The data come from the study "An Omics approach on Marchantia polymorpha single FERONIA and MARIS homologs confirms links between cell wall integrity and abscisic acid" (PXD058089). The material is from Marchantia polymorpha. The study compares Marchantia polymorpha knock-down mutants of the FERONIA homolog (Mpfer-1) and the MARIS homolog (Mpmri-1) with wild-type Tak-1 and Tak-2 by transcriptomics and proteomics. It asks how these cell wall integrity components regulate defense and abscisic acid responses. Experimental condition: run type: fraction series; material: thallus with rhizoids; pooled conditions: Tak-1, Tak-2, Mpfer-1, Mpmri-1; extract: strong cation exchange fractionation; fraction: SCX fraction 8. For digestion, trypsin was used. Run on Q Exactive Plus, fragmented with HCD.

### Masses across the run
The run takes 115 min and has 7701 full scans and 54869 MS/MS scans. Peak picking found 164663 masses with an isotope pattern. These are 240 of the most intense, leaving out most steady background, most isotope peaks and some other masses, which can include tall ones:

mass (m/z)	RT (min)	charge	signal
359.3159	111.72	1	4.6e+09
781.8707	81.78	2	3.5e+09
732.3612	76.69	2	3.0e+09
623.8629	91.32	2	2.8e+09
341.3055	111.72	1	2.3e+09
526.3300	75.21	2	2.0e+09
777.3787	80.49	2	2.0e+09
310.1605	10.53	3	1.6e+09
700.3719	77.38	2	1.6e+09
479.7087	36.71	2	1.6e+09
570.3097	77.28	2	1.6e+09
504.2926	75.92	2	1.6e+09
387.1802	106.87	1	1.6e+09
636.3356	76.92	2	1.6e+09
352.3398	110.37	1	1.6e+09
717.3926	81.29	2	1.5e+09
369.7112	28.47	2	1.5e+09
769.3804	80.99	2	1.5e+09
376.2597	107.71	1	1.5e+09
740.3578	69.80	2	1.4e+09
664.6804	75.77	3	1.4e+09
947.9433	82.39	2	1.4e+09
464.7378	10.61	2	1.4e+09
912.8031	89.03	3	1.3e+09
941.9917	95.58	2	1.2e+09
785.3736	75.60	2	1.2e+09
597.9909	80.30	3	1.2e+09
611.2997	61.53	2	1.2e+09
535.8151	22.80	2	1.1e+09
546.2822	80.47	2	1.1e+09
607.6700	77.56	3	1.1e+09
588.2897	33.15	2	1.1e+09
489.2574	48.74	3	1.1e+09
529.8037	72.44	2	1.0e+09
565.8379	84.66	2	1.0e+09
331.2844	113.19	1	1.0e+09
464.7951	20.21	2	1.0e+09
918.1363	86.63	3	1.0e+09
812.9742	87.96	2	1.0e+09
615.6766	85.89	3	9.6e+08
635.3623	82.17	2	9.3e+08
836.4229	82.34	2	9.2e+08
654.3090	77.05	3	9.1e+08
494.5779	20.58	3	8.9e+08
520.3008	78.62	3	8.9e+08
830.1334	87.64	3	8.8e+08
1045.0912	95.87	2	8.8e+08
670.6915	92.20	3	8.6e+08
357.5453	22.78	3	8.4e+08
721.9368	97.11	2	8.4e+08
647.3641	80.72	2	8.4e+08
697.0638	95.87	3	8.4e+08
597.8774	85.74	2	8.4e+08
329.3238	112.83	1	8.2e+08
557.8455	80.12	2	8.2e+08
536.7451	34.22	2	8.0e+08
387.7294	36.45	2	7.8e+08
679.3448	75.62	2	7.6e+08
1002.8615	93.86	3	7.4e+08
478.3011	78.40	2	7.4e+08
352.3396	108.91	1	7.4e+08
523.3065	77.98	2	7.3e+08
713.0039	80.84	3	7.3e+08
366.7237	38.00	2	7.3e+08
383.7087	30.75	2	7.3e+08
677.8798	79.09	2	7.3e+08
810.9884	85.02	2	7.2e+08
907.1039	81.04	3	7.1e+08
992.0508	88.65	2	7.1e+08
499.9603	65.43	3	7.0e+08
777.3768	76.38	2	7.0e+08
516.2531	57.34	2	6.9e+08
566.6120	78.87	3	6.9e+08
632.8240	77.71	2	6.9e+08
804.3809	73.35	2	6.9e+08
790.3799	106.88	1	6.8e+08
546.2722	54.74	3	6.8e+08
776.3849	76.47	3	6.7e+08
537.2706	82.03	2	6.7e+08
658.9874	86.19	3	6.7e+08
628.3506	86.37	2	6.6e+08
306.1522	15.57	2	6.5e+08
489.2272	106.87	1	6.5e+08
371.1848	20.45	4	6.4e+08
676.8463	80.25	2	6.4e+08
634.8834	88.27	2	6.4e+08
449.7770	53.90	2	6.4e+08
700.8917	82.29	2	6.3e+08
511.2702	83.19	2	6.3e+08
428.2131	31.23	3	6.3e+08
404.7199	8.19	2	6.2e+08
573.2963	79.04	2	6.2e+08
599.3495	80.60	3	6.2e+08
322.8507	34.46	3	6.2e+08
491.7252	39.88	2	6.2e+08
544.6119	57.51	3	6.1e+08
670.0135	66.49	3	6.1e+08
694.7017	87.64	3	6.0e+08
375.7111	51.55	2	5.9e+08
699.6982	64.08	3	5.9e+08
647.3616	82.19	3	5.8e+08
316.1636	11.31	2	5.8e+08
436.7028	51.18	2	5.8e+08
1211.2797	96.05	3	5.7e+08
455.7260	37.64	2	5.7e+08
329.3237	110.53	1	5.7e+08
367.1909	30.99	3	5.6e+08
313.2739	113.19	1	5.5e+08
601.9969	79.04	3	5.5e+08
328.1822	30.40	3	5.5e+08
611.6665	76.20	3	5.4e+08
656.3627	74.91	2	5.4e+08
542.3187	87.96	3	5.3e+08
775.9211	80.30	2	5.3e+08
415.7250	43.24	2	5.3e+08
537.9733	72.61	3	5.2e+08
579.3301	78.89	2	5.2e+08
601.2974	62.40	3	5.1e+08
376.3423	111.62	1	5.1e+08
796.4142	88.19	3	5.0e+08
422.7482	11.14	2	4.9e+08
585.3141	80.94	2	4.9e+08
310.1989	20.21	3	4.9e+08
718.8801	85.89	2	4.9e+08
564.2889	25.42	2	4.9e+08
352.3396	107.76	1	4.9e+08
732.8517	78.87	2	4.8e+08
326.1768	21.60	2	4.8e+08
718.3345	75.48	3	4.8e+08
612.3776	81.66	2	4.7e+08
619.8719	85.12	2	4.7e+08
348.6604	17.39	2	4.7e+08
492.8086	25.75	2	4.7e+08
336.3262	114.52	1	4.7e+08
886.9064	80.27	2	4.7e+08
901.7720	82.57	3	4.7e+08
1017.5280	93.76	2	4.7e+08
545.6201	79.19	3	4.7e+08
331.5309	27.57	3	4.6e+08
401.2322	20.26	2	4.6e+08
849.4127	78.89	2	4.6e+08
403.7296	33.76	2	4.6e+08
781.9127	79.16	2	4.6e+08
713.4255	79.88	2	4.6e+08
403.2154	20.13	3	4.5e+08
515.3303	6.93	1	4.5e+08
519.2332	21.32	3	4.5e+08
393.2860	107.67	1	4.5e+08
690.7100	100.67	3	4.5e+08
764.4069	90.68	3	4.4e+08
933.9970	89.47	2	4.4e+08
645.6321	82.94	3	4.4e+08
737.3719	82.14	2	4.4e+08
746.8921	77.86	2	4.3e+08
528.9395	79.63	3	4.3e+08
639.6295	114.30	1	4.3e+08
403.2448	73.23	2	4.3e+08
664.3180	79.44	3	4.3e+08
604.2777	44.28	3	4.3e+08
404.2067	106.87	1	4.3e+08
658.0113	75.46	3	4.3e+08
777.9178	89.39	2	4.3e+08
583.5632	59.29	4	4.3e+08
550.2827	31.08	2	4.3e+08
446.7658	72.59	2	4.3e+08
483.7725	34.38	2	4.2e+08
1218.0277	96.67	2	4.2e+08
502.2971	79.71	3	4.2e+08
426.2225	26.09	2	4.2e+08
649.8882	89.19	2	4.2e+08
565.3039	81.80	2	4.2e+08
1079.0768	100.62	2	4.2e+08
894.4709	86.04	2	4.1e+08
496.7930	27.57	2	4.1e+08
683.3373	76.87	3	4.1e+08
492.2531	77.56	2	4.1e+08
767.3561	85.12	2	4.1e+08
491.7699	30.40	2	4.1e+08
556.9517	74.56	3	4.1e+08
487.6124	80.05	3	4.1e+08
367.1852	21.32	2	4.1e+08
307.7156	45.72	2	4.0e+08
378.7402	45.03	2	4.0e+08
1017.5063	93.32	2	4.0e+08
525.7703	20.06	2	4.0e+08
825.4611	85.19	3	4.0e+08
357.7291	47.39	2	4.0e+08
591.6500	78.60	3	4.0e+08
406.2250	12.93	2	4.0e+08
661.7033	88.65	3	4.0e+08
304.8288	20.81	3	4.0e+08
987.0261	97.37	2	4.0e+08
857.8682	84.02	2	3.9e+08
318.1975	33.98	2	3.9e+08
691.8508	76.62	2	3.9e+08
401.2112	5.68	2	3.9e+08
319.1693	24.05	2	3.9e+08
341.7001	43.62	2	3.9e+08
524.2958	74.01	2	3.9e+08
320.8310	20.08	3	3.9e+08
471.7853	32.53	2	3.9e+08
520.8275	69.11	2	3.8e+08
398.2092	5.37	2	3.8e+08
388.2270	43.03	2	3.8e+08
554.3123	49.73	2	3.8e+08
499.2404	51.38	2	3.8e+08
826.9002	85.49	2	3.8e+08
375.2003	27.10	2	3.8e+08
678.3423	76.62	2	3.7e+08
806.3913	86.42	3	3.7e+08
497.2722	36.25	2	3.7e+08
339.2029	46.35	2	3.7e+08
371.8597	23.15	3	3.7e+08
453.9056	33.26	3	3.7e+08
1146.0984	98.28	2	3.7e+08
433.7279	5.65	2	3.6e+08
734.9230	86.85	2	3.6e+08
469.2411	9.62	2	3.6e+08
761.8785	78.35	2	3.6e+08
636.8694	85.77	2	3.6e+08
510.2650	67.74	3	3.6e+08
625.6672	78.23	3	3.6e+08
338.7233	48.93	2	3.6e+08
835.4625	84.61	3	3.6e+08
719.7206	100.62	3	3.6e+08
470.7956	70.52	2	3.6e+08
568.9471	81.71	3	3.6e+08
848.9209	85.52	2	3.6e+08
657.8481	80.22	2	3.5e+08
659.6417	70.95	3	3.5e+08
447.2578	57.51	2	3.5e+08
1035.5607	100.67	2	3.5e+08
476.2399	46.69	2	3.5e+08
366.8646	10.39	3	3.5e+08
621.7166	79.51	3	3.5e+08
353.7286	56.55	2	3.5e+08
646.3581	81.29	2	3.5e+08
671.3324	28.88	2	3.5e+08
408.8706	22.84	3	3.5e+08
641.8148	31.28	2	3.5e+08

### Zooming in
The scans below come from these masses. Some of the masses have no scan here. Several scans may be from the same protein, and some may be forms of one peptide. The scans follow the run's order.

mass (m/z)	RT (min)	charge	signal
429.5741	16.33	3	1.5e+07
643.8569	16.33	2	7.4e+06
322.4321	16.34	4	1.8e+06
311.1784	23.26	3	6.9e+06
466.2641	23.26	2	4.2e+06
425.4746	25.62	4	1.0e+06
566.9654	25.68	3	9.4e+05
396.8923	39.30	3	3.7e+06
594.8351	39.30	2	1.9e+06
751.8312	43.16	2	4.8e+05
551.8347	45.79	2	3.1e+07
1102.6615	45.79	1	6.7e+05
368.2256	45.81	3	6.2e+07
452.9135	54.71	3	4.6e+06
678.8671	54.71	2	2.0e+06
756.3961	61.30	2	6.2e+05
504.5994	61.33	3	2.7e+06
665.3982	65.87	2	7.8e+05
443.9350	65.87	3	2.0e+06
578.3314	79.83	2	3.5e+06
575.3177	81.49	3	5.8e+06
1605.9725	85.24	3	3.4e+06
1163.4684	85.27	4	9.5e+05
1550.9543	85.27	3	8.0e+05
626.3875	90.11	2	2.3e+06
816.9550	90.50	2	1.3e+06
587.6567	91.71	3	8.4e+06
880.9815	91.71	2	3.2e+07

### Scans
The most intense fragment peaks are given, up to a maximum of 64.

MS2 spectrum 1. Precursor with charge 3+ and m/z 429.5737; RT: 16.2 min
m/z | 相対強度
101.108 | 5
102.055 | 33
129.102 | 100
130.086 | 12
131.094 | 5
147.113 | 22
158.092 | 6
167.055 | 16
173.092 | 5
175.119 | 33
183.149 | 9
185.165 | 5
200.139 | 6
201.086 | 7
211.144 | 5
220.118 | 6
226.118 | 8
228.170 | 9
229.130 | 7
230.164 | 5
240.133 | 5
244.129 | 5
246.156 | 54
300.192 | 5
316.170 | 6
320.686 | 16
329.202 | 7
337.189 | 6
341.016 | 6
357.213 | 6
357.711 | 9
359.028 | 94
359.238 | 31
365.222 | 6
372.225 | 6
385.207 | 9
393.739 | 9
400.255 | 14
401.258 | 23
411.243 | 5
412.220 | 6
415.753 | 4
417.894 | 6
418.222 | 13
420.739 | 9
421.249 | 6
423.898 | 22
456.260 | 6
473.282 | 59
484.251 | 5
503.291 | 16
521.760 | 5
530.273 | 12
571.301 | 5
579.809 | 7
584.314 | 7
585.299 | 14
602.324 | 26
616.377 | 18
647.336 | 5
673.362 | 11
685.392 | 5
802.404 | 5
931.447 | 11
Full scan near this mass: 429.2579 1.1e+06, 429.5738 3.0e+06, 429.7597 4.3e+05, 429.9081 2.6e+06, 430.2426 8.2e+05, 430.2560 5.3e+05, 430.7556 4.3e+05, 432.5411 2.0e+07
Peptide call: KVKEEAENIAR, 99%
Peak assignments:
mz,ion
101.108,a1+
102.055,imm E
158.092,y1-NH3+
175.119,y1+
211.144,b2-NH3+
228.170,b2+
229.130,y2-NH3+
246.156,y2+
357.213,VKE internal
359.238,y3+
423.898,p-NH3+++
456.260,y4-NH3+
473.282,y4+
521.760,y9-NH3++
530.273,y9++
571.301,y10-NH3++
579.809,y10++
584.314,y5-H2O+
585.299,y5-NH3+
602.324,y5+
673.362,y6+
685.392,b6+
802.404,y7+
931.447,y8+

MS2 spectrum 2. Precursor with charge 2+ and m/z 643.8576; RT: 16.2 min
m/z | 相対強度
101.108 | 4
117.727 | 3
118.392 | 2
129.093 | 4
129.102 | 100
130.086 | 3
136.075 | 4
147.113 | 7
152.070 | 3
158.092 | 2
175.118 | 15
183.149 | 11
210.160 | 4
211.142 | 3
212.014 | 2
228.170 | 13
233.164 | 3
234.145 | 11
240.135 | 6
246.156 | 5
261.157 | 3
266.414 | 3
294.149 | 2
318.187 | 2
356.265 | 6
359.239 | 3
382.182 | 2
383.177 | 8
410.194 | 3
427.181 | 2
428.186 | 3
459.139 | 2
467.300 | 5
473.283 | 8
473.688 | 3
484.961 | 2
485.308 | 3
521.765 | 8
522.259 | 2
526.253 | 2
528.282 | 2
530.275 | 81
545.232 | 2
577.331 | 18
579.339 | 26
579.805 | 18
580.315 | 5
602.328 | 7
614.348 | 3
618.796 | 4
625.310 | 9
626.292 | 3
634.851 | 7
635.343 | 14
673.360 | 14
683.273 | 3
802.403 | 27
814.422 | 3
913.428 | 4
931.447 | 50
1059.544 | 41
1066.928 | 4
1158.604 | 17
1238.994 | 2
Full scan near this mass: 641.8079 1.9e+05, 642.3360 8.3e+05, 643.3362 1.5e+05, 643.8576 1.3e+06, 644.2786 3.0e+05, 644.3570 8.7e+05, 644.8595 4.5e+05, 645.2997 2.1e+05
Same neutral mass as scan 1, in a different charge state and at about the same time. The peaks in common include scan 1's y3+, y4+, y5+, y6+, y7+, y8+, y9++ and y10++.
Peptide call: KVKEEAENIAR, 99%
Peak assignments:
mz,ion
101.108,a1+
158.092,y1-NH3+
175.118,y1+
210.160,b2-H2O+
211.142,b2-NH3+
228.170,b2+
246.156,y2+
356.265,b3+
359.239,y3+
467.300,b4-H2O+
473.283,y4+
485.308,b4+
521.765,y9-NH3++
530.275,y9++
579.805,y10++
602.328,y5+
614.348,b5+
634.851,p-H2O++
635.343,p-NH3++
673.360,y6+
802.403,y7+
814.422,b7+
913.428,y8-H2O+
931.447,y8+
1059.544,y9+
1158.604,y10+

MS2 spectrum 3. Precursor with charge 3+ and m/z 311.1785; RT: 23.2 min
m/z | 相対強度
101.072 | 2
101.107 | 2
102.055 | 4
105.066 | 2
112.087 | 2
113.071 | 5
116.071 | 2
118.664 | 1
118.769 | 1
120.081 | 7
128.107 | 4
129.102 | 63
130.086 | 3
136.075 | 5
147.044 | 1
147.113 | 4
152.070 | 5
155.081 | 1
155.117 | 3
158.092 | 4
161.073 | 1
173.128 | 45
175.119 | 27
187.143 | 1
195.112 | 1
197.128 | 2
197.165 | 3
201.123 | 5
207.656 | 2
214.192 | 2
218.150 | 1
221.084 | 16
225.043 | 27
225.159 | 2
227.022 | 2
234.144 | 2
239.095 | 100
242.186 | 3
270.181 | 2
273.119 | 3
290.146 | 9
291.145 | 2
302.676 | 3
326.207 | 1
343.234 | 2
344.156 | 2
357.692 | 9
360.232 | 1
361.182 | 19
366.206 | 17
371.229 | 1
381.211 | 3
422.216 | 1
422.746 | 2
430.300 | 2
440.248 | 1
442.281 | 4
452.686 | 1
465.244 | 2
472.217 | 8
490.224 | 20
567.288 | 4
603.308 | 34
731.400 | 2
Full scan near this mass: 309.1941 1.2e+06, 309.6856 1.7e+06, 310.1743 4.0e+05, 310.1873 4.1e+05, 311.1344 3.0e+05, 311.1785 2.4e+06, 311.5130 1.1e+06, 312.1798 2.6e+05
Peptide call: SIKLEADR, 99%
Peak assignments:
mz,ion
101.107,imm K
102.055,imm E
112.087,imm R-NH3
158.092,y1-NH3+
173.128,a2+
175.119,y1+
201.123,b2+
273.119,y2-NH3+
290.146,y2+
344.156,y3-NH3+
357.692,y6-NH3++
361.182,y3+
366.206,y6++
371.229,KLE internal
422.746,y7++
472.217,y4-H2O+
490.224,y4+
603.308,y5+
731.400,y6+

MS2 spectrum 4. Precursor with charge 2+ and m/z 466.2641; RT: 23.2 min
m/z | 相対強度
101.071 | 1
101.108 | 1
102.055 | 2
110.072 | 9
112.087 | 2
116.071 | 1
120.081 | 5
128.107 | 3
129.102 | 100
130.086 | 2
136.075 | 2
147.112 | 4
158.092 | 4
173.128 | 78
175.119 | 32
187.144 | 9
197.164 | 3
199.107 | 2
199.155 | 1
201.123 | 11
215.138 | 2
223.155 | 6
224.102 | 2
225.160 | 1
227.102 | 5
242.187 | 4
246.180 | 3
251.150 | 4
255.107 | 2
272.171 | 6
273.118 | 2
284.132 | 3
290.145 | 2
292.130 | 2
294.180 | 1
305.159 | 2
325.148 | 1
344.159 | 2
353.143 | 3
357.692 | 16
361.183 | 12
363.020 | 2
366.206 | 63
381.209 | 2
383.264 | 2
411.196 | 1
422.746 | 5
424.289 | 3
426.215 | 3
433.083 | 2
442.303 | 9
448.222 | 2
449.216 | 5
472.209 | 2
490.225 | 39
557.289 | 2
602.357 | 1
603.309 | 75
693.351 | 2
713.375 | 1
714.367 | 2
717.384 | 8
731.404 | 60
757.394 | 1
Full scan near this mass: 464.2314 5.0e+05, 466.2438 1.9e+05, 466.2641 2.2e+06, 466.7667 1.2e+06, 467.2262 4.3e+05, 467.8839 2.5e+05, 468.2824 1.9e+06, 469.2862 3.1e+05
The same neutral mass as scan 3, at another charge and at about the same time. Shared peaks include scan 3's y1+, y2+, y3+, y4+, y5+, y6+, y6++ and y7++.
Peptide call: SIKLEADR, 99%
Peak assignments:
mz,ion
101.108,imm K
102.055,imm E
112.087,imm R-NH3
158.092,y1-NH3+
173.128,a2+
175.119,y1+
201.123,b2+
242.187,IK internal
273.118,y2-NH3+
290.145,y2+
344.159,y3-NH3+
357.692,y6-NH3++
361.183,y3+
366.206,y6++
422.746,y7++
424.289,b4-H2O+
442.303,b4+
472.209,y4-H2O+
490.225,y4+
603.309,y5+
731.404,y6+

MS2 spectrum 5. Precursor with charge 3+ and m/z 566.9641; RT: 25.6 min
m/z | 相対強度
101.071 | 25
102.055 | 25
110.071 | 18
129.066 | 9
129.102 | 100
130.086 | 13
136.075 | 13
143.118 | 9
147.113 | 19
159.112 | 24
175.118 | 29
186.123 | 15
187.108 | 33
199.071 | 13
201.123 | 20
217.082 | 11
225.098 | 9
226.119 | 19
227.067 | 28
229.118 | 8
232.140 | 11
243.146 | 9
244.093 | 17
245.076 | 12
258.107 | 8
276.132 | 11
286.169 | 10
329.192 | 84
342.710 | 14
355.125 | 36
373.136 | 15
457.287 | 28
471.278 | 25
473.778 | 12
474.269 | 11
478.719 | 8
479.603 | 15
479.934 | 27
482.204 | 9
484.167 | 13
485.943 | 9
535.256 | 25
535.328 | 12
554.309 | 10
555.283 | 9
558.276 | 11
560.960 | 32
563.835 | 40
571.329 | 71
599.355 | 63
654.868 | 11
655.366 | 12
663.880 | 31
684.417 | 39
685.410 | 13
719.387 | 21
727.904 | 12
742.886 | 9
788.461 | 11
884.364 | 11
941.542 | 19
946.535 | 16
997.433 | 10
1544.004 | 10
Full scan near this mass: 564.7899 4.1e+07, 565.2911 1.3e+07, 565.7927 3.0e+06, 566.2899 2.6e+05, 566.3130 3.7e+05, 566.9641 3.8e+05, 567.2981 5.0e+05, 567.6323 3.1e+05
Peptide call: EDQEAGKGSILNKPGR, 99%
Peak assignments:
mz,ion
101.071,imm Q
102.055,a1+
129.066,AG internal
175.118,y1+
186.123,GK internal
201.123,SI internal
217.082,a2+
227.067,b2-H2O+
232.140,y2+
243.146,NK internal
244.093,DQ internal
245.076,b2+
258.107,QE internal
286.169,y5++
329.192,y3+
342.710,y6++
355.125,b3-H2O+
373.136,b3+
457.287,y4+
471.278,y9++
484.167,b4-H2O+
535.328,y10++
554.309,y5-NH3+
560.960,p-H2O+++
563.835,y11++
571.329,y5+
599.355,y12++
654.868,y13-H2O++
655.366,y13-NH3++
663.880,y13++
684.417,y6+
719.387,y14-NH3++
727.904,y14++
884.364,b9-H2O+
941.542,y9+

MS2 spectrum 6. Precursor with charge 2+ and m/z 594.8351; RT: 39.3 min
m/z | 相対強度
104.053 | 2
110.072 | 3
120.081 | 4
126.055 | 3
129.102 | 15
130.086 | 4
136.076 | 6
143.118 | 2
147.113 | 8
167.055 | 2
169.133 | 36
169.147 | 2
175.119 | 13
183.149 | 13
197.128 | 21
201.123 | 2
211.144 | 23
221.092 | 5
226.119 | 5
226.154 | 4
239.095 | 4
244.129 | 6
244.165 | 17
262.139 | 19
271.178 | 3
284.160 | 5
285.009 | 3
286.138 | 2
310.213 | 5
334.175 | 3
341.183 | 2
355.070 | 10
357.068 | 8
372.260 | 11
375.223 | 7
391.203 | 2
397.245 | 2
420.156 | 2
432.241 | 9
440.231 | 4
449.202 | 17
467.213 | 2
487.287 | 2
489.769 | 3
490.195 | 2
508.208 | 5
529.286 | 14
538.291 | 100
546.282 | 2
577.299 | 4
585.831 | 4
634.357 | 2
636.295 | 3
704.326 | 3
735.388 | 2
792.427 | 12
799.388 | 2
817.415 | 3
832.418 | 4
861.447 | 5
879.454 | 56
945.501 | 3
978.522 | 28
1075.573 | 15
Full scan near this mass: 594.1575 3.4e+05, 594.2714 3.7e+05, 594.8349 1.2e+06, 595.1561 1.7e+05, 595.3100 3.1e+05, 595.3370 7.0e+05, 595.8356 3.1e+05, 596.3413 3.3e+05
Peptide call: IPVSGTFDKPK, 99%
Peak assignments:
mz,ion
120.081,imm F
129.102,y1-H2O+
130.086,y1-NH3+
147.113,y1+
169.133,PV-CO internal
183.149,a2+
197.128,PV internal
211.144,b2+
226.154,y2-H2O+
244.129,DK internal
244.165,y2+
284.160,PVS internal
310.213,b3+
341.183,DKP internal
372.260,y3+
397.245,b4+
440.231,y8++
487.287,y4+
489.769,y9++
529.286,y10-H2O++
538.291,y10++
585.831,p-H2O++
634.357,y5+
792.427,y7+
817.415,b8+
861.447,y8-H2O+
879.454,y8+
945.501,b9+
978.522,y9+
1075.573,y10+

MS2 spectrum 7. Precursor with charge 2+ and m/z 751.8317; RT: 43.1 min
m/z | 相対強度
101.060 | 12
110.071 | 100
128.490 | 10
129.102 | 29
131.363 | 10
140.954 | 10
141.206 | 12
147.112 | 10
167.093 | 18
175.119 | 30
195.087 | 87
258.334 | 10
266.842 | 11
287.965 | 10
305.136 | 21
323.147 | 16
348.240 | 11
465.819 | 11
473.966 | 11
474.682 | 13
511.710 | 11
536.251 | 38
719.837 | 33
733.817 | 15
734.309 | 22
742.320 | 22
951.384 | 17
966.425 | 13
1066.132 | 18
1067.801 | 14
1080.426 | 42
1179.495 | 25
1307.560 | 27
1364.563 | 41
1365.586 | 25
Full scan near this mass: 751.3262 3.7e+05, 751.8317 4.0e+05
Peptide call: HGQVENWDTMER picked at isotope +1, 99%
Peak assignments:
mz,ion
110.071,imm H
167.093,a2+
175.119,y1+
195.087,b2+
305.136,b3-H2O+
323.147,b3+
536.251,y4+
742.320,p-H2O++
951.384,y7+
966.425,b8+
1080.426,y8+
1179.495,y9+
1307.560,y10+
1364.563,y11+

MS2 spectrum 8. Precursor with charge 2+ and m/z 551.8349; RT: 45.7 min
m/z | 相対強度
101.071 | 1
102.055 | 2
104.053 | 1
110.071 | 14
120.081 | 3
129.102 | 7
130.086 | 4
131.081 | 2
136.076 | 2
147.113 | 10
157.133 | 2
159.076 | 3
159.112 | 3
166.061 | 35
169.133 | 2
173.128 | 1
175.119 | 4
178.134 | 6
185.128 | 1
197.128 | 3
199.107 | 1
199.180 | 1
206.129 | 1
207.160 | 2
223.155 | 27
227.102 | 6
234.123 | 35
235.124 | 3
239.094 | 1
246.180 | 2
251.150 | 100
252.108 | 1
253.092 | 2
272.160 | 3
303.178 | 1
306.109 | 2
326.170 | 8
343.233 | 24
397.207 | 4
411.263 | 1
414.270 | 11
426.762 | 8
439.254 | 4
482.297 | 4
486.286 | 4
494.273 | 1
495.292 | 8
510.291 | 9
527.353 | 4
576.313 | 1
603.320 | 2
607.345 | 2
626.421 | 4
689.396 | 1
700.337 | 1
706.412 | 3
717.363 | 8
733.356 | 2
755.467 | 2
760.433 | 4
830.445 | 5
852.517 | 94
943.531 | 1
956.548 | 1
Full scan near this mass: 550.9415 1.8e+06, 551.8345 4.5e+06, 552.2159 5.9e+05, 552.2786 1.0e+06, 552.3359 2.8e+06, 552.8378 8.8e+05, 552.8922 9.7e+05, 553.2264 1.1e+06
Peptide call: LHPEVIAPVK, 99%
Peak assignments:
mz,ion
102.055,imm E
110.071,imm H
129.102,y1-H2O+
130.086,y1-NH3+
147.113,y1+
157.133,IA-CO internal
169.133,PV-CO internal
185.128,IA internal
197.128,PV internal
199.107,PE-CO internal
223.155,a2+
227.102,PE internal
246.180,y2+
251.150,b2+
326.170,PEV internal
343.233,y3+
414.270,y4+
426.762,y8++
439.254,PEVI internal
486.286,y9-H2O++
495.292,y9++
510.291,PEVIA internal
527.353,y5+
576.313,b5+
607.345,PEVIAP internal
626.421,y6+
689.396,b6+
755.467,y7+
760.433,b7+
852.517,y8+
956.548,b9+

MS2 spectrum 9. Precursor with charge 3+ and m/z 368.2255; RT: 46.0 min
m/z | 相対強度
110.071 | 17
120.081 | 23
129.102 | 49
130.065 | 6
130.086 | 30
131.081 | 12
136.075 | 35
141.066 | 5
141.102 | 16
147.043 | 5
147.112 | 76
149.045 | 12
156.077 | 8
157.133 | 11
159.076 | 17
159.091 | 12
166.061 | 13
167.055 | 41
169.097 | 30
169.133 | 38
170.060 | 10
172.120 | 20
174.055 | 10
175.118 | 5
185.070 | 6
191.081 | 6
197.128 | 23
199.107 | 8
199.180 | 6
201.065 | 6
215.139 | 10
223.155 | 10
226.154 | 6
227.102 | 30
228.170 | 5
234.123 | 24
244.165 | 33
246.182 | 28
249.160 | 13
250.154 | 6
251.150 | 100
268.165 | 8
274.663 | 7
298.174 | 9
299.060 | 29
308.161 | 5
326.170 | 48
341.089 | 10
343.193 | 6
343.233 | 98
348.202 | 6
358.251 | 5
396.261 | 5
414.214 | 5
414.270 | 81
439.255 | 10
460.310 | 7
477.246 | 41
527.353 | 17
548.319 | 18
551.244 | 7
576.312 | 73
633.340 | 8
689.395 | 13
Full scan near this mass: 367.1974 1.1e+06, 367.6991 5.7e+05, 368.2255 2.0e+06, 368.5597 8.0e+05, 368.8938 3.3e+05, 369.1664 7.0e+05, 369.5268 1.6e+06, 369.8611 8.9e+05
Same neutral mass as scan 8, in a different charge state and at about the same time. Shared peaks include that scan's b2+, b5+, b6+, y1+, y2+, y3+, y4+ and y5+.
Peptide call: LHPEVIAPVK, 99%
Peak assignments:
mz,ion
110.071,imm H
129.102,y1-H2O+
130.086,y1-NH3+
141.102,AP-CO internal
147.112,y1+
169.097,AP internal
169.133,PV-CO internal
172.120,y3++
197.128,PV internal
199.107,PE-CO internal
223.155,a2+
227.102,PE internal
228.170,y2-H2O+
246.182,y2+
251.150,b2+
268.165,APV internal
308.161,PEV-H2O internal
326.170,PEV internal
343.233,y3+
348.202,b3+
396.261,y4-H2O+
414.270,y4+
439.255,PEVI internal
477.246,b4+
527.353,y5+
548.319,a5+
576.312,b5+
689.395,b6+

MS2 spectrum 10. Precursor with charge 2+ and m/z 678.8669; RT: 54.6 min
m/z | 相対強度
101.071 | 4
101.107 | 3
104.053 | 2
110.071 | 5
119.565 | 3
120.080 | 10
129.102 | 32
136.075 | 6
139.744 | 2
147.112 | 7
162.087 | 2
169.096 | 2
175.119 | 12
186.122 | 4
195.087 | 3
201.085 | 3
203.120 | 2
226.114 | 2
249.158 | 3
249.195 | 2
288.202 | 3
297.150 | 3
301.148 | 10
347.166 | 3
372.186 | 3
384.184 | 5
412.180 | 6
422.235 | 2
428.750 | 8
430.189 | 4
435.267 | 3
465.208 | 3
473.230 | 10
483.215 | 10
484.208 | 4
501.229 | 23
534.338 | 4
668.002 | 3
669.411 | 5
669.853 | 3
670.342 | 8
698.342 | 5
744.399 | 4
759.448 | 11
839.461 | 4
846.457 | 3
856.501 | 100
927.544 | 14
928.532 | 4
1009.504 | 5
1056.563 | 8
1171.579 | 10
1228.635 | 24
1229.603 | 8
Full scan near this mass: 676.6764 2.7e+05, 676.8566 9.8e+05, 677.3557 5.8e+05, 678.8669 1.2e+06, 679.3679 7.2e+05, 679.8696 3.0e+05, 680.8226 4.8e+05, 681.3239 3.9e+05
Peptide call: KGDEAPPQVFLR, 99%
Peak assignments:
mz,ion
101.071,imm Q
101.107,a1+
120.080,imm F
169.096,b2-NH3+
175.119,y1+
186.122,b2+
201.085,EA internal
288.202,y2+
301.148,b3+
412.180,b4-H2O+
422.235,PPQV internal
428.750,y7++
430.189,b4+
435.267,y3+
483.215,b5-H2O+
484.208,b5-NH3+
501.229,b5+
534.338,y4+
669.853,p-H2O++
670.342,p-NH3++
759.448,y6+
839.461,y7-NH3+
856.501,y7+
927.544,y8+
1056.563,y9+
1228.635,y11+

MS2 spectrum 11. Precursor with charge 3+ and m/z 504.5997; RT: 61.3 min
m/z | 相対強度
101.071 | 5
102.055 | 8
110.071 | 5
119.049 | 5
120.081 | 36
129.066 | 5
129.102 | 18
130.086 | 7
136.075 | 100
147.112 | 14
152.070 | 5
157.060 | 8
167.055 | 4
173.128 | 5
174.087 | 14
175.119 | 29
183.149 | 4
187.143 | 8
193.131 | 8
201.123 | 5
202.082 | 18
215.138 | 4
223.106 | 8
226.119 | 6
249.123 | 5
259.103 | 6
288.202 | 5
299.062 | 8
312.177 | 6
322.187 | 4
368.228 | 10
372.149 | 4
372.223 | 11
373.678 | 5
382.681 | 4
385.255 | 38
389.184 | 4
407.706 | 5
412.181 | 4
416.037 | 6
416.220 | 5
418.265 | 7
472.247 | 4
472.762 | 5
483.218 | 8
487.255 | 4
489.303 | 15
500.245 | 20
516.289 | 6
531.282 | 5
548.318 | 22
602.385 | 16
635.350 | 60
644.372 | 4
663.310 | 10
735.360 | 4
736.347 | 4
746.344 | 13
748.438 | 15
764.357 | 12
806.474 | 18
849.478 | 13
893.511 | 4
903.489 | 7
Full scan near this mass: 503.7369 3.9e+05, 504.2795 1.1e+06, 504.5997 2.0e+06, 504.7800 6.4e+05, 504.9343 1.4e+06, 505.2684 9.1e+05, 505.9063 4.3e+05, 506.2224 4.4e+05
Peptide call: KDANAYTLSYPIR, 99%
Peak assignments:
mz,ion
136.075,imm Y
173.128,LS-CO internal
175.119,y1+
187.143,TL-CO internal
193.131,y3++
201.123,LS internal
215.138,TL internal
226.119,b2-H2O+
288.202,y2+
368.228,y3-NH3+
372.149,DANA internal
373.678,b7-H2O++
382.681,b7++
385.255,y3+
412.181,b4-NH3+
472.247,a5+
483.218,b5-NH3+
500.245,b5+
548.318,y4+
635.350,y5+
663.310,b6+
746.344,b7-H2O+
748.438,y6+
764.357,b7+
849.478,y7+
Another precursor seems to contribute: NSGFLASAIK [z=2] - y1+ 147.112, b2+ 202.082, b3+ 259.103, y4+ 418.265, y5+ 489.303, y6+ 602.385, y8+ 806.474, y9+ 893.511

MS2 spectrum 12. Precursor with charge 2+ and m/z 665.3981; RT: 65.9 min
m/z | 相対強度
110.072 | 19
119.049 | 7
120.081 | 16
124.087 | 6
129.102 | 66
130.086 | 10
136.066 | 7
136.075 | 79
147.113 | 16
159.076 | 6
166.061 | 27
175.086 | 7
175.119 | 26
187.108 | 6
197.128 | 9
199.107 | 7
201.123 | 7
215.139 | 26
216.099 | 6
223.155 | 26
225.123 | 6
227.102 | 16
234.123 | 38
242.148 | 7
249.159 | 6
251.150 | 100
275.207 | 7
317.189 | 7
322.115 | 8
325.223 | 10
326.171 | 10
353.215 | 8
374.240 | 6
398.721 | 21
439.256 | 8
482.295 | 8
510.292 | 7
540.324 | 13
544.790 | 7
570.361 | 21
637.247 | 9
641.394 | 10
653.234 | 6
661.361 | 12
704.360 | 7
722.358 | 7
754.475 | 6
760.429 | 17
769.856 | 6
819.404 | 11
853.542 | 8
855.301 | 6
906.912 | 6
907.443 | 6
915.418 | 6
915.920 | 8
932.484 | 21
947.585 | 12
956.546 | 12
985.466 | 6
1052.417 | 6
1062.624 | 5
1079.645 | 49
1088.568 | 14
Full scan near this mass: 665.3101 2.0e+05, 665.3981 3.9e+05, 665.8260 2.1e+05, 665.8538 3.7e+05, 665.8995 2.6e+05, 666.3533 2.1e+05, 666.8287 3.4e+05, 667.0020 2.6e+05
Against scan 8, the neutral mass is about 227.13 Da heavier. Shared peaks include scan 8's b2+, b7+ and b9+. Shifted by that mass: scan 8's y1+ to 374.240 (y3+ here), y3+ to 570.361 (y5+ here), y4+ to 641.394 (y6+ here), y5+ to 754.475 (y7+ here), y6+ to 853.542 (y8+ here).
Peptide call: LHPEVIAPVKIN, 99%
Peak assignments:
mz,ion
110.072,imm H
223.155,a2+
251.150,b2+
325.223,PVK internal
326.171,PEV internal
374.240,y3+
439.256,PEVI internal
510.292,PEVIA internal
540.324,y10++
570.361,y5+
641.394,y6+
754.475,y7+
760.429,b7+
853.542,y8+
956.546,b9+
1062.624,y10-NH3+
1079.645,y10+

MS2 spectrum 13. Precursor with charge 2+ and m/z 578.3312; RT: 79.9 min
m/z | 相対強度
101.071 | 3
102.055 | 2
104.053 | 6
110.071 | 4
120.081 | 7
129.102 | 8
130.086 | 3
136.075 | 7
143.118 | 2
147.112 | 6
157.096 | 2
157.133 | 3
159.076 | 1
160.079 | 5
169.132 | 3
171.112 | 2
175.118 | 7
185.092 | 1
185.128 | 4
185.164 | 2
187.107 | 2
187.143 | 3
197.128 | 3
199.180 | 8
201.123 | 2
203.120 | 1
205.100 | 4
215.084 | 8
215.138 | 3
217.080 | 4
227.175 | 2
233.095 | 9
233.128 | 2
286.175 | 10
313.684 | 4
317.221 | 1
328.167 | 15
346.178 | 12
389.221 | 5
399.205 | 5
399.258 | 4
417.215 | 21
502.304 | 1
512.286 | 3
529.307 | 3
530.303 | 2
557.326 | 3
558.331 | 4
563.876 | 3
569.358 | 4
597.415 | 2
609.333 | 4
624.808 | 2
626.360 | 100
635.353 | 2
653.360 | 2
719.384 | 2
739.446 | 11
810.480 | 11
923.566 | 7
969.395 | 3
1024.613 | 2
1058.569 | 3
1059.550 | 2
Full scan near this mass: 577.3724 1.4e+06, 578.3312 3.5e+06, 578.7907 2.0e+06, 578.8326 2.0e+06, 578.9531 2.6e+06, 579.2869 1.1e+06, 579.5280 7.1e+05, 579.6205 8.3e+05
Peptide call: MTLAIPGPSLR, 99%
Peak assignments:
mz,ion
104.053,imm M
157.096,PS-CO internal
157.133,LA-CO internal
175.118,y1+
185.092,PS internal
185.128,LA internal
187.143,TL-CO internal
197.128,TL-H2O internal
201.123,SL internal
205.100,a2+
215.084,b2-H2O+
215.138,TL internal
233.095,b2+
286.175,TLA internal
313.684,y6++
328.167,b3-H2O+
346.178,b3+
389.221,a4+
399.205,b4-H2O+
399.258,TLAI internal
417.215,b4+
502.304,a5+
512.286,b5-H2O+
529.307,y5+
530.303,b5+
626.360,y6+
739.446,y7+
810.480,y8+
923.566,y9+
1024.613,y10+

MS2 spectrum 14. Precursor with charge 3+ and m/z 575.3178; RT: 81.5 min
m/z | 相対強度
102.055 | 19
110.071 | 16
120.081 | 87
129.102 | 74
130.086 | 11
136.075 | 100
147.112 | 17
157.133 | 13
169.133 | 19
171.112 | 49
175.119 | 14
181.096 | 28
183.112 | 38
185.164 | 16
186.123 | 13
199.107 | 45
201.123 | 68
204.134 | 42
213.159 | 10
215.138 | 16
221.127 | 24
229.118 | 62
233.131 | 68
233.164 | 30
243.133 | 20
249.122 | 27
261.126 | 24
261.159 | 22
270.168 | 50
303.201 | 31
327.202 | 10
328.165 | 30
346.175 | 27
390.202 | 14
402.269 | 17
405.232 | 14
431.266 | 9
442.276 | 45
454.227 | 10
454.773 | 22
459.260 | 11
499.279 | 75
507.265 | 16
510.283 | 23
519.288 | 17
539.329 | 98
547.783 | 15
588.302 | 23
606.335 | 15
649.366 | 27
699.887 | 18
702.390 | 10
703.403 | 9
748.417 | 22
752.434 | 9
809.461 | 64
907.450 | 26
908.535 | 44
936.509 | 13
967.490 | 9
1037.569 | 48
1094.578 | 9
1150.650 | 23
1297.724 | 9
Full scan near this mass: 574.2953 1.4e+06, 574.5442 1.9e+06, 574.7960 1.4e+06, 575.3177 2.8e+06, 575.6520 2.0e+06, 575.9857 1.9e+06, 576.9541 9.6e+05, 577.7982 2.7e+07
Peptide call: LDPTFLEVGNVHVVGK, 99%
Peak assignments:
mz,ion
102.055,imm E
110.071,imm H
120.081,imm F
129.102,y1-H2O+
130.086,y1-NH3+
147.112,y1+
171.112,PT-CO internal
181.096,PT-H2O internal
186.123,y2-H2O+
199.107,PT internal
201.123,a2+
204.134,y2+
215.138,LE-CO internal
221.127,TF-CO internal
229.118,b2+
233.164,FL-CO internal
243.133,LE internal
249.122,TF internal
261.159,FL internal
270.168,y5++
303.201,y3+
328.165,PTF-H2O internal
346.175,PTF internal
390.202,FLE internal
402.269,y4+
405.232,y8++
454.773,y9++
459.260,PTFL internal
499.279,y14+++
510.283,y10-H2O++
519.288,y10++
539.329,y5+
588.302,PTFLE internal
649.366,y12++
699.887,y13++
748.417,y14++
752.434,y7+
809.461,y8+
908.535,y9+
1037.569,y10+
1150.650,y11+
1297.724,y12+

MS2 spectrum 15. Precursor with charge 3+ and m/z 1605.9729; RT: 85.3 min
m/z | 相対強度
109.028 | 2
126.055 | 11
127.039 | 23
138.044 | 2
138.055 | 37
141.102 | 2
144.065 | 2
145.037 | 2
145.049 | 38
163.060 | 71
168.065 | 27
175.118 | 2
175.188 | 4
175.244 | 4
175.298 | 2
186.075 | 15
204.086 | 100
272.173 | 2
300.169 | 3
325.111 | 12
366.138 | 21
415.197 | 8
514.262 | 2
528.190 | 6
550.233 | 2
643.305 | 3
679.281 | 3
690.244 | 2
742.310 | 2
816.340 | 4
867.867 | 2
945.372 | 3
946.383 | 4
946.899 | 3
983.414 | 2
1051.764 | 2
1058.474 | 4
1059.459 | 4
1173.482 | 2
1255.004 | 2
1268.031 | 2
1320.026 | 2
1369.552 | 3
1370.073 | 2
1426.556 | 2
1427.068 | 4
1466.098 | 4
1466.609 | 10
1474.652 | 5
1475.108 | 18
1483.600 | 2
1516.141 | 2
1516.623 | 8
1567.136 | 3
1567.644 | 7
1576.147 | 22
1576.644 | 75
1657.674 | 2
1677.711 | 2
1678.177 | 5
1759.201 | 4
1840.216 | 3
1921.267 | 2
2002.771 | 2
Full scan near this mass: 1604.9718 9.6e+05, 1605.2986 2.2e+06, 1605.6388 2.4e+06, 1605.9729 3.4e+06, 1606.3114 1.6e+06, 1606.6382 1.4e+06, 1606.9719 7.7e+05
Peptide call: IWDVEWNNGTSYYFDLEHETC[+57.0215]NR, glycosylated (about 1867 Da of glycan, composition uncertain), taking the precursor as the M+1 isotope peak, 90%
Peak assignments:
mz,ion
138.055,oxonium HexNAc fragment
144.065,oxonium HexNAc fragment
168.065,oxonium HexNAc-2H2O
175.118,y1+
186.075,oxonium HexNAc-H2O
204.086,oxonium HexNAc
272.173,a2+
300.169,b2+
366.138,oxonium HexHexNAc
415.197,b3+
514.262,b4+
528.190,oxonium Hex2HexNAc
550.233,y4+
643.305,b5+
679.281,y5+
742.310,y11++
816.340,y6+
945.372,y7+
946.383,y15++
983.414,Y0+++
1058.474,y8+
1173.482,y9+
1466.609,y11-NH3+
1474.652,Y0++
1483.600,y11+
1576.147,Y1++
1576.644,Y1++ isotope
1677.711,Y2++

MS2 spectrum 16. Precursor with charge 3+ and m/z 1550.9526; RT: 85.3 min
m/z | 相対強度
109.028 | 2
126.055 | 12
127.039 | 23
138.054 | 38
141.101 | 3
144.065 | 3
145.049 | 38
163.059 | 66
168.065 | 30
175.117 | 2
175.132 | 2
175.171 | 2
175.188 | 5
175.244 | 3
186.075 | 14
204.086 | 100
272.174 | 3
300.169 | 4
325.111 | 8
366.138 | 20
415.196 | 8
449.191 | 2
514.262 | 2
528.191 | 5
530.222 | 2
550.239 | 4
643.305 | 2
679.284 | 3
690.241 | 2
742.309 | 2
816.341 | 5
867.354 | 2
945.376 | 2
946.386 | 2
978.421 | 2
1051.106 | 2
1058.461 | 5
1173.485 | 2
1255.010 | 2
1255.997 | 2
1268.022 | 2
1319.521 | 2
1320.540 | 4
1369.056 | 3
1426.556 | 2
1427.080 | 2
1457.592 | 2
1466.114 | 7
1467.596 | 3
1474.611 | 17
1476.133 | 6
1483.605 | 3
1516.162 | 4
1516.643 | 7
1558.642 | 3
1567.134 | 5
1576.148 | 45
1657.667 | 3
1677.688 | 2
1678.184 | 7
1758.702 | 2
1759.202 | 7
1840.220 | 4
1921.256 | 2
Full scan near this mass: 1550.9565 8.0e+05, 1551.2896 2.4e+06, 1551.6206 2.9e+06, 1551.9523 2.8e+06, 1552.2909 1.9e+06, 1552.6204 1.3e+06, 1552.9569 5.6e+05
Peptide call: IWDVEWNN[+1702.5813]GTSYYFDLEHETC[+57.0215]NR, 90%
Peak assignments:
mz,ion
138.054,oxonium HexNAc fragment
144.065,oxonium HexNAc fragment
168.065,oxonium HexNAc-2H2O
175.117,y1+
186.075,oxonium HexNAc-H2O
204.086,oxonium HexNAc
272.174,a2+
300.169,b2+
366.138,oxonium HexHexNAc
415.196,b3+
449.191,y3+
514.262,b4+
528.191,oxonium Hex2HexNAc
530.222,WDVE internal
550.239,y4+
643.305,b5+
679.284,y5+
742.309,y11++
816.341,y6+
867.354,y13++
945.376,y7+
946.386,y15++
1051.106,Y1+++
1058.461,y8+
1173.485,y9+
1320.540,y10+
1474.611,Y0++
1483.605,y11+
1576.148,Y1++
1677.688,Y2++
1678.184,Y2++ isotope

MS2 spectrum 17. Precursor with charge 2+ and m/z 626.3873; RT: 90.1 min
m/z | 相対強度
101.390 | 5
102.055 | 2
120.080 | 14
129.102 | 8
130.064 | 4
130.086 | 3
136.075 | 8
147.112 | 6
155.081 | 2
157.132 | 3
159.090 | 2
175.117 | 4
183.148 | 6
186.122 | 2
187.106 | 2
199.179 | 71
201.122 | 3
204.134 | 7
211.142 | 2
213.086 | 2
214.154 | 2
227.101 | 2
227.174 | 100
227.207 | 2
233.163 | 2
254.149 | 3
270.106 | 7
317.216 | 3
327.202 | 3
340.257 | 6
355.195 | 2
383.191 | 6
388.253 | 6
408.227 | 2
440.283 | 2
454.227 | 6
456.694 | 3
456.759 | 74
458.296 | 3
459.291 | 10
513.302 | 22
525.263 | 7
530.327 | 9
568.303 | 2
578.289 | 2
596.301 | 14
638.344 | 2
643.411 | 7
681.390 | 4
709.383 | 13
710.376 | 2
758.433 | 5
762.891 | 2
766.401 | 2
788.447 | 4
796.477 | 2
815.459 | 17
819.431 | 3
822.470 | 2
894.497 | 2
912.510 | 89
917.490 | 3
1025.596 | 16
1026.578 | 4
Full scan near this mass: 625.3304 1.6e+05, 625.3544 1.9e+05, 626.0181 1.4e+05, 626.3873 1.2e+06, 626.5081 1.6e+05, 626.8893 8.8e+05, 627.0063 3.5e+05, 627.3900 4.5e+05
Peptide call: LILPGDLAAALGK, 99%
Peak assignments:
mz,ion
129.102,y1-H2O+
130.086,y1-NH3+
147.112,y1+
155.081,PG internal
183.148,LP-CO internal
186.122,y2-H2O+
187.106,y2-NH3+
199.179,a2+
204.134,y2+
211.142,LP internal
227.174,b2+
270.106,PGD internal
317.216,y3+
327.202,LAAA internal
340.257,b3+
383.191,LPGD internal
388.253,y4+
454.227,PGDLA internal
456.759,y10++
459.291,y5+
513.302,y11++
525.263,PGDLAA internal
530.327,y6+
643.411,y7+
758.433,y8+
815.459,y9+
894.497,y10-H2O+
912.510,y10+
1025.596,y11+

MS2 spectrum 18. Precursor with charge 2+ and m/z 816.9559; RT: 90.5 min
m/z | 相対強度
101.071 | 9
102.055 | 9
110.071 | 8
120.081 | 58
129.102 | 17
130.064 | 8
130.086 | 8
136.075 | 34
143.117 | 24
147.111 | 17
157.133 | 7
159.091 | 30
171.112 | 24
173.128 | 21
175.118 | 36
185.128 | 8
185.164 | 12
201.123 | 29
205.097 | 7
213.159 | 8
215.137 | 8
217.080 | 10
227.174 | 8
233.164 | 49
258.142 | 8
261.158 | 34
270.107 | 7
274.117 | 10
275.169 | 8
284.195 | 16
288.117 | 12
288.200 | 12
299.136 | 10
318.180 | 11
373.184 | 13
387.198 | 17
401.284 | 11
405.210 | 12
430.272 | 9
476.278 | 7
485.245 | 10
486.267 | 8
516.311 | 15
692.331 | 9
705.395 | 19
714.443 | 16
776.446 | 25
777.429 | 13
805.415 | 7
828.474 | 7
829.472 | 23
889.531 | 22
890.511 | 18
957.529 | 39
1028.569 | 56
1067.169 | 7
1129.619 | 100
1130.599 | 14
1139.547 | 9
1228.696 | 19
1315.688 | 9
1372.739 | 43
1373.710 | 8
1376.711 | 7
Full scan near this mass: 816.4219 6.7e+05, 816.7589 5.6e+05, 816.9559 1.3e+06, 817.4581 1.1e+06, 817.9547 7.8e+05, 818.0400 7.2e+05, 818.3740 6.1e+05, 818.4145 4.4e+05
Peptide call: IFGSVTAQDVVDIIR, 90%
Peak assignments:
mz,ion
101.071,imm Q
120.081,imm F
173.128,VT-CO internal
175.118,y1+
201.123,VT internal
205.097,FG internal
227.174,II internal
233.164,a2+
261.158,b2+
288.200,y2+
318.180,b3+
387.198,b4-H2O+
401.284,y3+
405.210,b4+
486.267,b5-H2O+
516.311,y4+
714.443,y6+
829.472,y7+
957.529,y8+
1028.569,y9+
1129.619,y10+
1228.696,y11+
1372.739,y13+

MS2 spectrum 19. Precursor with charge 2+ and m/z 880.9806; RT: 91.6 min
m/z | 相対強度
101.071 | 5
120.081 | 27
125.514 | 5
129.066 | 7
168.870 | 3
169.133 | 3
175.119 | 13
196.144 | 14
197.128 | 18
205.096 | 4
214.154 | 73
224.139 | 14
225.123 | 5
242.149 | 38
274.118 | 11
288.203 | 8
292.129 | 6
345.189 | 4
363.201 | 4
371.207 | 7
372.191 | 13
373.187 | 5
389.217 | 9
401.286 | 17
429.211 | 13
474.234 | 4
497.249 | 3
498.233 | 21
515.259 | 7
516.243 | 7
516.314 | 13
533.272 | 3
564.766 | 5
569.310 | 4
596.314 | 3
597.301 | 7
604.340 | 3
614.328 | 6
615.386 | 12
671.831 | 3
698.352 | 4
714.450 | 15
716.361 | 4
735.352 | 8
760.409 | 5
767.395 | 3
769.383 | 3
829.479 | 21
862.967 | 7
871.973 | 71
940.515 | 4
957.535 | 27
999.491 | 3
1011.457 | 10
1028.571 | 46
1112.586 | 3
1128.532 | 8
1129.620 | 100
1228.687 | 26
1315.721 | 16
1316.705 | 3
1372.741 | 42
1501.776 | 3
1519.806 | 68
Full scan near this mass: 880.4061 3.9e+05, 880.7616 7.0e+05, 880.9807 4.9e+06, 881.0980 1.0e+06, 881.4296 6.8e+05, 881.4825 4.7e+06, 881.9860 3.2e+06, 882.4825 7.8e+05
Compared with scan 18, the neutral mass is about 128.05 Da heavier. Shared peaks include that scan's y4+, y6+, y7+, y8+, y9+, y10+, y11+ and y13+. Shifted by that mass: that scan's b2+ to 389.217 (b3+ here), b4+ to 533.272 (b5+ here).
Peptide call: QIFGSVTAQDVVDIIR, 99%
Peak assignments:
mz,ion
101.071,a1+
120.081,imm F
175.119,y1+
205.096,FG internal
214.154,a2+
224.139,b2-H2O+
225.123,b2-NH3+
242.149,b2+
274.118,FGS-H2O internal
288.203,y2+
292.129,FGS internal
371.207,b3-H2O+
372.191,b3-NH3+
389.217,b3+
401.286,y3+
429.211,b4-NH3+
515.259,b5-H2O+
516.243,b5-NH3+
516.314,y4+
533.272,b5+
614.328,b6-H2O+
615.386,y5+
714.450,y6+
716.361,b7-NH3+
760.409,y14++
829.479,y7+
871.973,p-H2O++
940.515,y8-NH3+
957.535,y8+
1028.571,y9+
1112.586,y10-NH3+
1129.620,y10+
1228.687,y11+
1315.721,y12+
1372.741,y13+
1519.806,y14+

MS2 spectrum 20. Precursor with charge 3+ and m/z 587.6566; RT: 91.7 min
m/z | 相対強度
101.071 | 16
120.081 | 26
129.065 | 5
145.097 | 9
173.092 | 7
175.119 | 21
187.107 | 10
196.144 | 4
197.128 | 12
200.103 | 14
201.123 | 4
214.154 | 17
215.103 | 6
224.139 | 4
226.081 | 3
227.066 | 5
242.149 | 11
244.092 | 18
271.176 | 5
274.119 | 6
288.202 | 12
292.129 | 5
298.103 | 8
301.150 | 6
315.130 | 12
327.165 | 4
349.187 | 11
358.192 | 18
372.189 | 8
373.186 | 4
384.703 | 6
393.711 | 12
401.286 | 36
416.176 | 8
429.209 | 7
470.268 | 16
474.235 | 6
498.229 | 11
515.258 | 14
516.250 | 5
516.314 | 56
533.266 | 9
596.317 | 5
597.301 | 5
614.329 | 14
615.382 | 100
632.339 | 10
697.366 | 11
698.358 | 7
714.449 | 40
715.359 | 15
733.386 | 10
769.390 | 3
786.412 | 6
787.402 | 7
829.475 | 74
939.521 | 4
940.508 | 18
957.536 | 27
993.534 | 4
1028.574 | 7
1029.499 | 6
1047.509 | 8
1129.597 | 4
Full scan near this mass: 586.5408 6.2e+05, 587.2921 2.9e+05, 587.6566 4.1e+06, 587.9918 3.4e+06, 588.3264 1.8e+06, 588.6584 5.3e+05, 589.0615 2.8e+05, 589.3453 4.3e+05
The same neutral mass as scan 19, in a different charge state and at about the same time. Recurring here: that scan's y2+, y3+, y4+, y5+, y6+, y7+, y8+ and y9+.
Peptide call: QIFGSVTAQDVVDIIR, 99%
Peak assignments:
mz,ion
101.071,a1+
120.081,imm F
145.097,TA-CO internal
173.092,TA internal
175.119,y1+
187.107,SV internal
200.103,AQ internal
201.123,VT internal
214.154,a2+
215.103,DV internal
224.139,b2-H2O+
242.149,b2+
244.092,QD internal
271.176,y2-NH3+
274.119,FGS-H2O internal
288.202,y2+
292.129,FGS internal
301.150,TAQ internal
315.130,AQD internal
372.189,b3-NH3+
401.286,y3+
416.176,TAQD internal
429.209,b4-NH3+
470.268,y8-H2O++
515.258,b5-H2O+
516.314,y4+
533.266,b5+
614.329,b6-H2O+
615.382,y5+
632.339,b6+
714.449,y6+
733.386,b7+
786.412,b8-H2O+
787.402,b8-NH3+
829.475,y7+
939.521,y8-H2O+
940.508,y8-NH3+
957.536,y8+
1028.574,y9+
1029.499,b10-H2O+
1047.509,b10+

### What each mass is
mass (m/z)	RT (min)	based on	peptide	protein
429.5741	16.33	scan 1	KVKEEAENIAR	Large ribosomal subunit protein bL9c (A0A176VQT9)
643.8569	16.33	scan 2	KVKEEAENIAR	Large ribosomal subunit protein bL9c (A0A176VQT9)
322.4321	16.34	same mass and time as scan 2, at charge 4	KVKEEAENIAR	Large ribosomal subunit protein bL9c (A0A176VQT9)
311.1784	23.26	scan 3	SIKLEADR	Large ribosomal subunit protein bL9c (A0A176VQT9)
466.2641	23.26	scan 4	SIKLEADR	Large ribosomal subunit protein bL9c (A0A176VQT9)
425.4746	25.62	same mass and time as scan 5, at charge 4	EDQEAGKGSILNKPGR	tRNA-binding domain-containing protein (A0AAF6BS18)
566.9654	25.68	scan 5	EDQEAGKGSILNKPGR	tRNA-binding domain-containing protein (A0AAF6BS18)
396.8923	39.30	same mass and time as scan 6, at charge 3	IPVSGTFDKPK	Uncharacterized protein (A0A176W788)
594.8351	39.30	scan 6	IPVSGTFDKPK	Uncharacterized protein (A0A176W788)
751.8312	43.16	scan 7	HGQVENWDTMER picked at isotope +1	Actin-related protein 3 (A0AAF6B441)
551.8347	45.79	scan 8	LHPEVIAPVK	Large ribosomal subunit protein bL9c (A0A176VQT9)
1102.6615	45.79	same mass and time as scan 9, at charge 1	LHPEVIAPVK	Large ribosomal subunit protein bL9c (A0A176VQT9)
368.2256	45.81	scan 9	LHPEVIAPVK	Large ribosomal subunit protein bL9c (A0A176VQT9)
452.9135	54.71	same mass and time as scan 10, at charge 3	KGDEAPPQVFLR	tRNA-binding domain-containing protein (A0AAF6BS18)
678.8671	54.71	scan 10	KGDEAPPQVFLR	tRNA-binding domain-containing protein (A0AAF6BS18)
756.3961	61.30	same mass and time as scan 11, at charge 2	KDANAYTLSYPIR	Actin-related protein 3 (A0AAF6B441)
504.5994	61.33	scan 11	KDANAYTLSYPIR	Actin-related protein 3 (A0AAF6B441)
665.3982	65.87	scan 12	LHPEVIAPVKIN	Large ribosomal subunit protein bL9c (A0A176VQT9)
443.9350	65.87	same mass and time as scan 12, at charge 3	LHPEVIAPVKIN	Large ribosomal subunit protein bL9c (A0A176VQT9)
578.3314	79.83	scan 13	MTLAIPGPSLR	Uncharacterized protein (A0A176W788)
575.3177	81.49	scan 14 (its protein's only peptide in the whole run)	LDPTFLEVGNVHVVGK	Glycosyltransferase family 14 protein (A0A176WP70) (rests on one peptide)
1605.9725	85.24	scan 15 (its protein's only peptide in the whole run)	IWDVEWNNGTSYYFDLEHETC[+57.0215]NR with an N-glycan of about 1867 Da, composition not settled, taking the precursor as the M+1 isotope peak	Uncharacterized protein (A0AAF6B5C8) (rests on one peptide)
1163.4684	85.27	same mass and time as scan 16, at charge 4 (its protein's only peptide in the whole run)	IWDVEWNN[+1702.5813]GTSYYFDLEHETC[+57.0215]NR	Uncharacterized protein (A0AAF6B5C8) (rests on one peptide)
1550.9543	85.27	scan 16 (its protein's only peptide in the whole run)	IWDVEWNN[+1702.5813]GTSYYFDLEHETC[+57.0215]NR	Uncharacterized protein (A0AAF6B5C8) (rests on one peptide)
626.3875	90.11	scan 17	LILPGDLAAALGK	Uncharacterized protein (A0A176W788)
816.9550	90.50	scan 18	IFGSVTAQDVVDIIR	Large ribosomal subunit protein bL9c (A0A176VQT9)
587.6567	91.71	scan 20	QIFGSVTAQDVVDIIR	Large ribosomal subunit protein bL9c (A0A176VQT9)
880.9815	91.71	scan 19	QIFGSVTAQDVVDIIR	Large ribosomal subunit protein bL9c (A0A176VQT9)

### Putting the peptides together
- Scans 1, 2, 3, 4, 8, 9, 12, 18, 19 and 20: 6 peptides of Large ribosomal subunit protein bL9c (AXG93_620s1260, A0A176VQT9). These scans cover residues 104-111, 118-128, 147-162 and 191-202 of its 206 residues.
- Scans 5 and 10: 2 peptides of tRNA-binding domain-containing protein (Mp_6g14630, A0AAF6BS18). These scans cover residues 54-65 and 72-87 of its 288 residues.
- Scans 6, 13 and 17: 3 peptides of Uncharacterized protein (AXG93_2490s1220, A0A176W788). These scans cover residues 350-362, 560-570 and 586-596 of its 652 residues.
- Scans 7 and 11: 2 peptides of Actin-related protein 3 (Mp_3g23810, A0AAF6B441). These scans cover residues 96-120 of its 444 residues.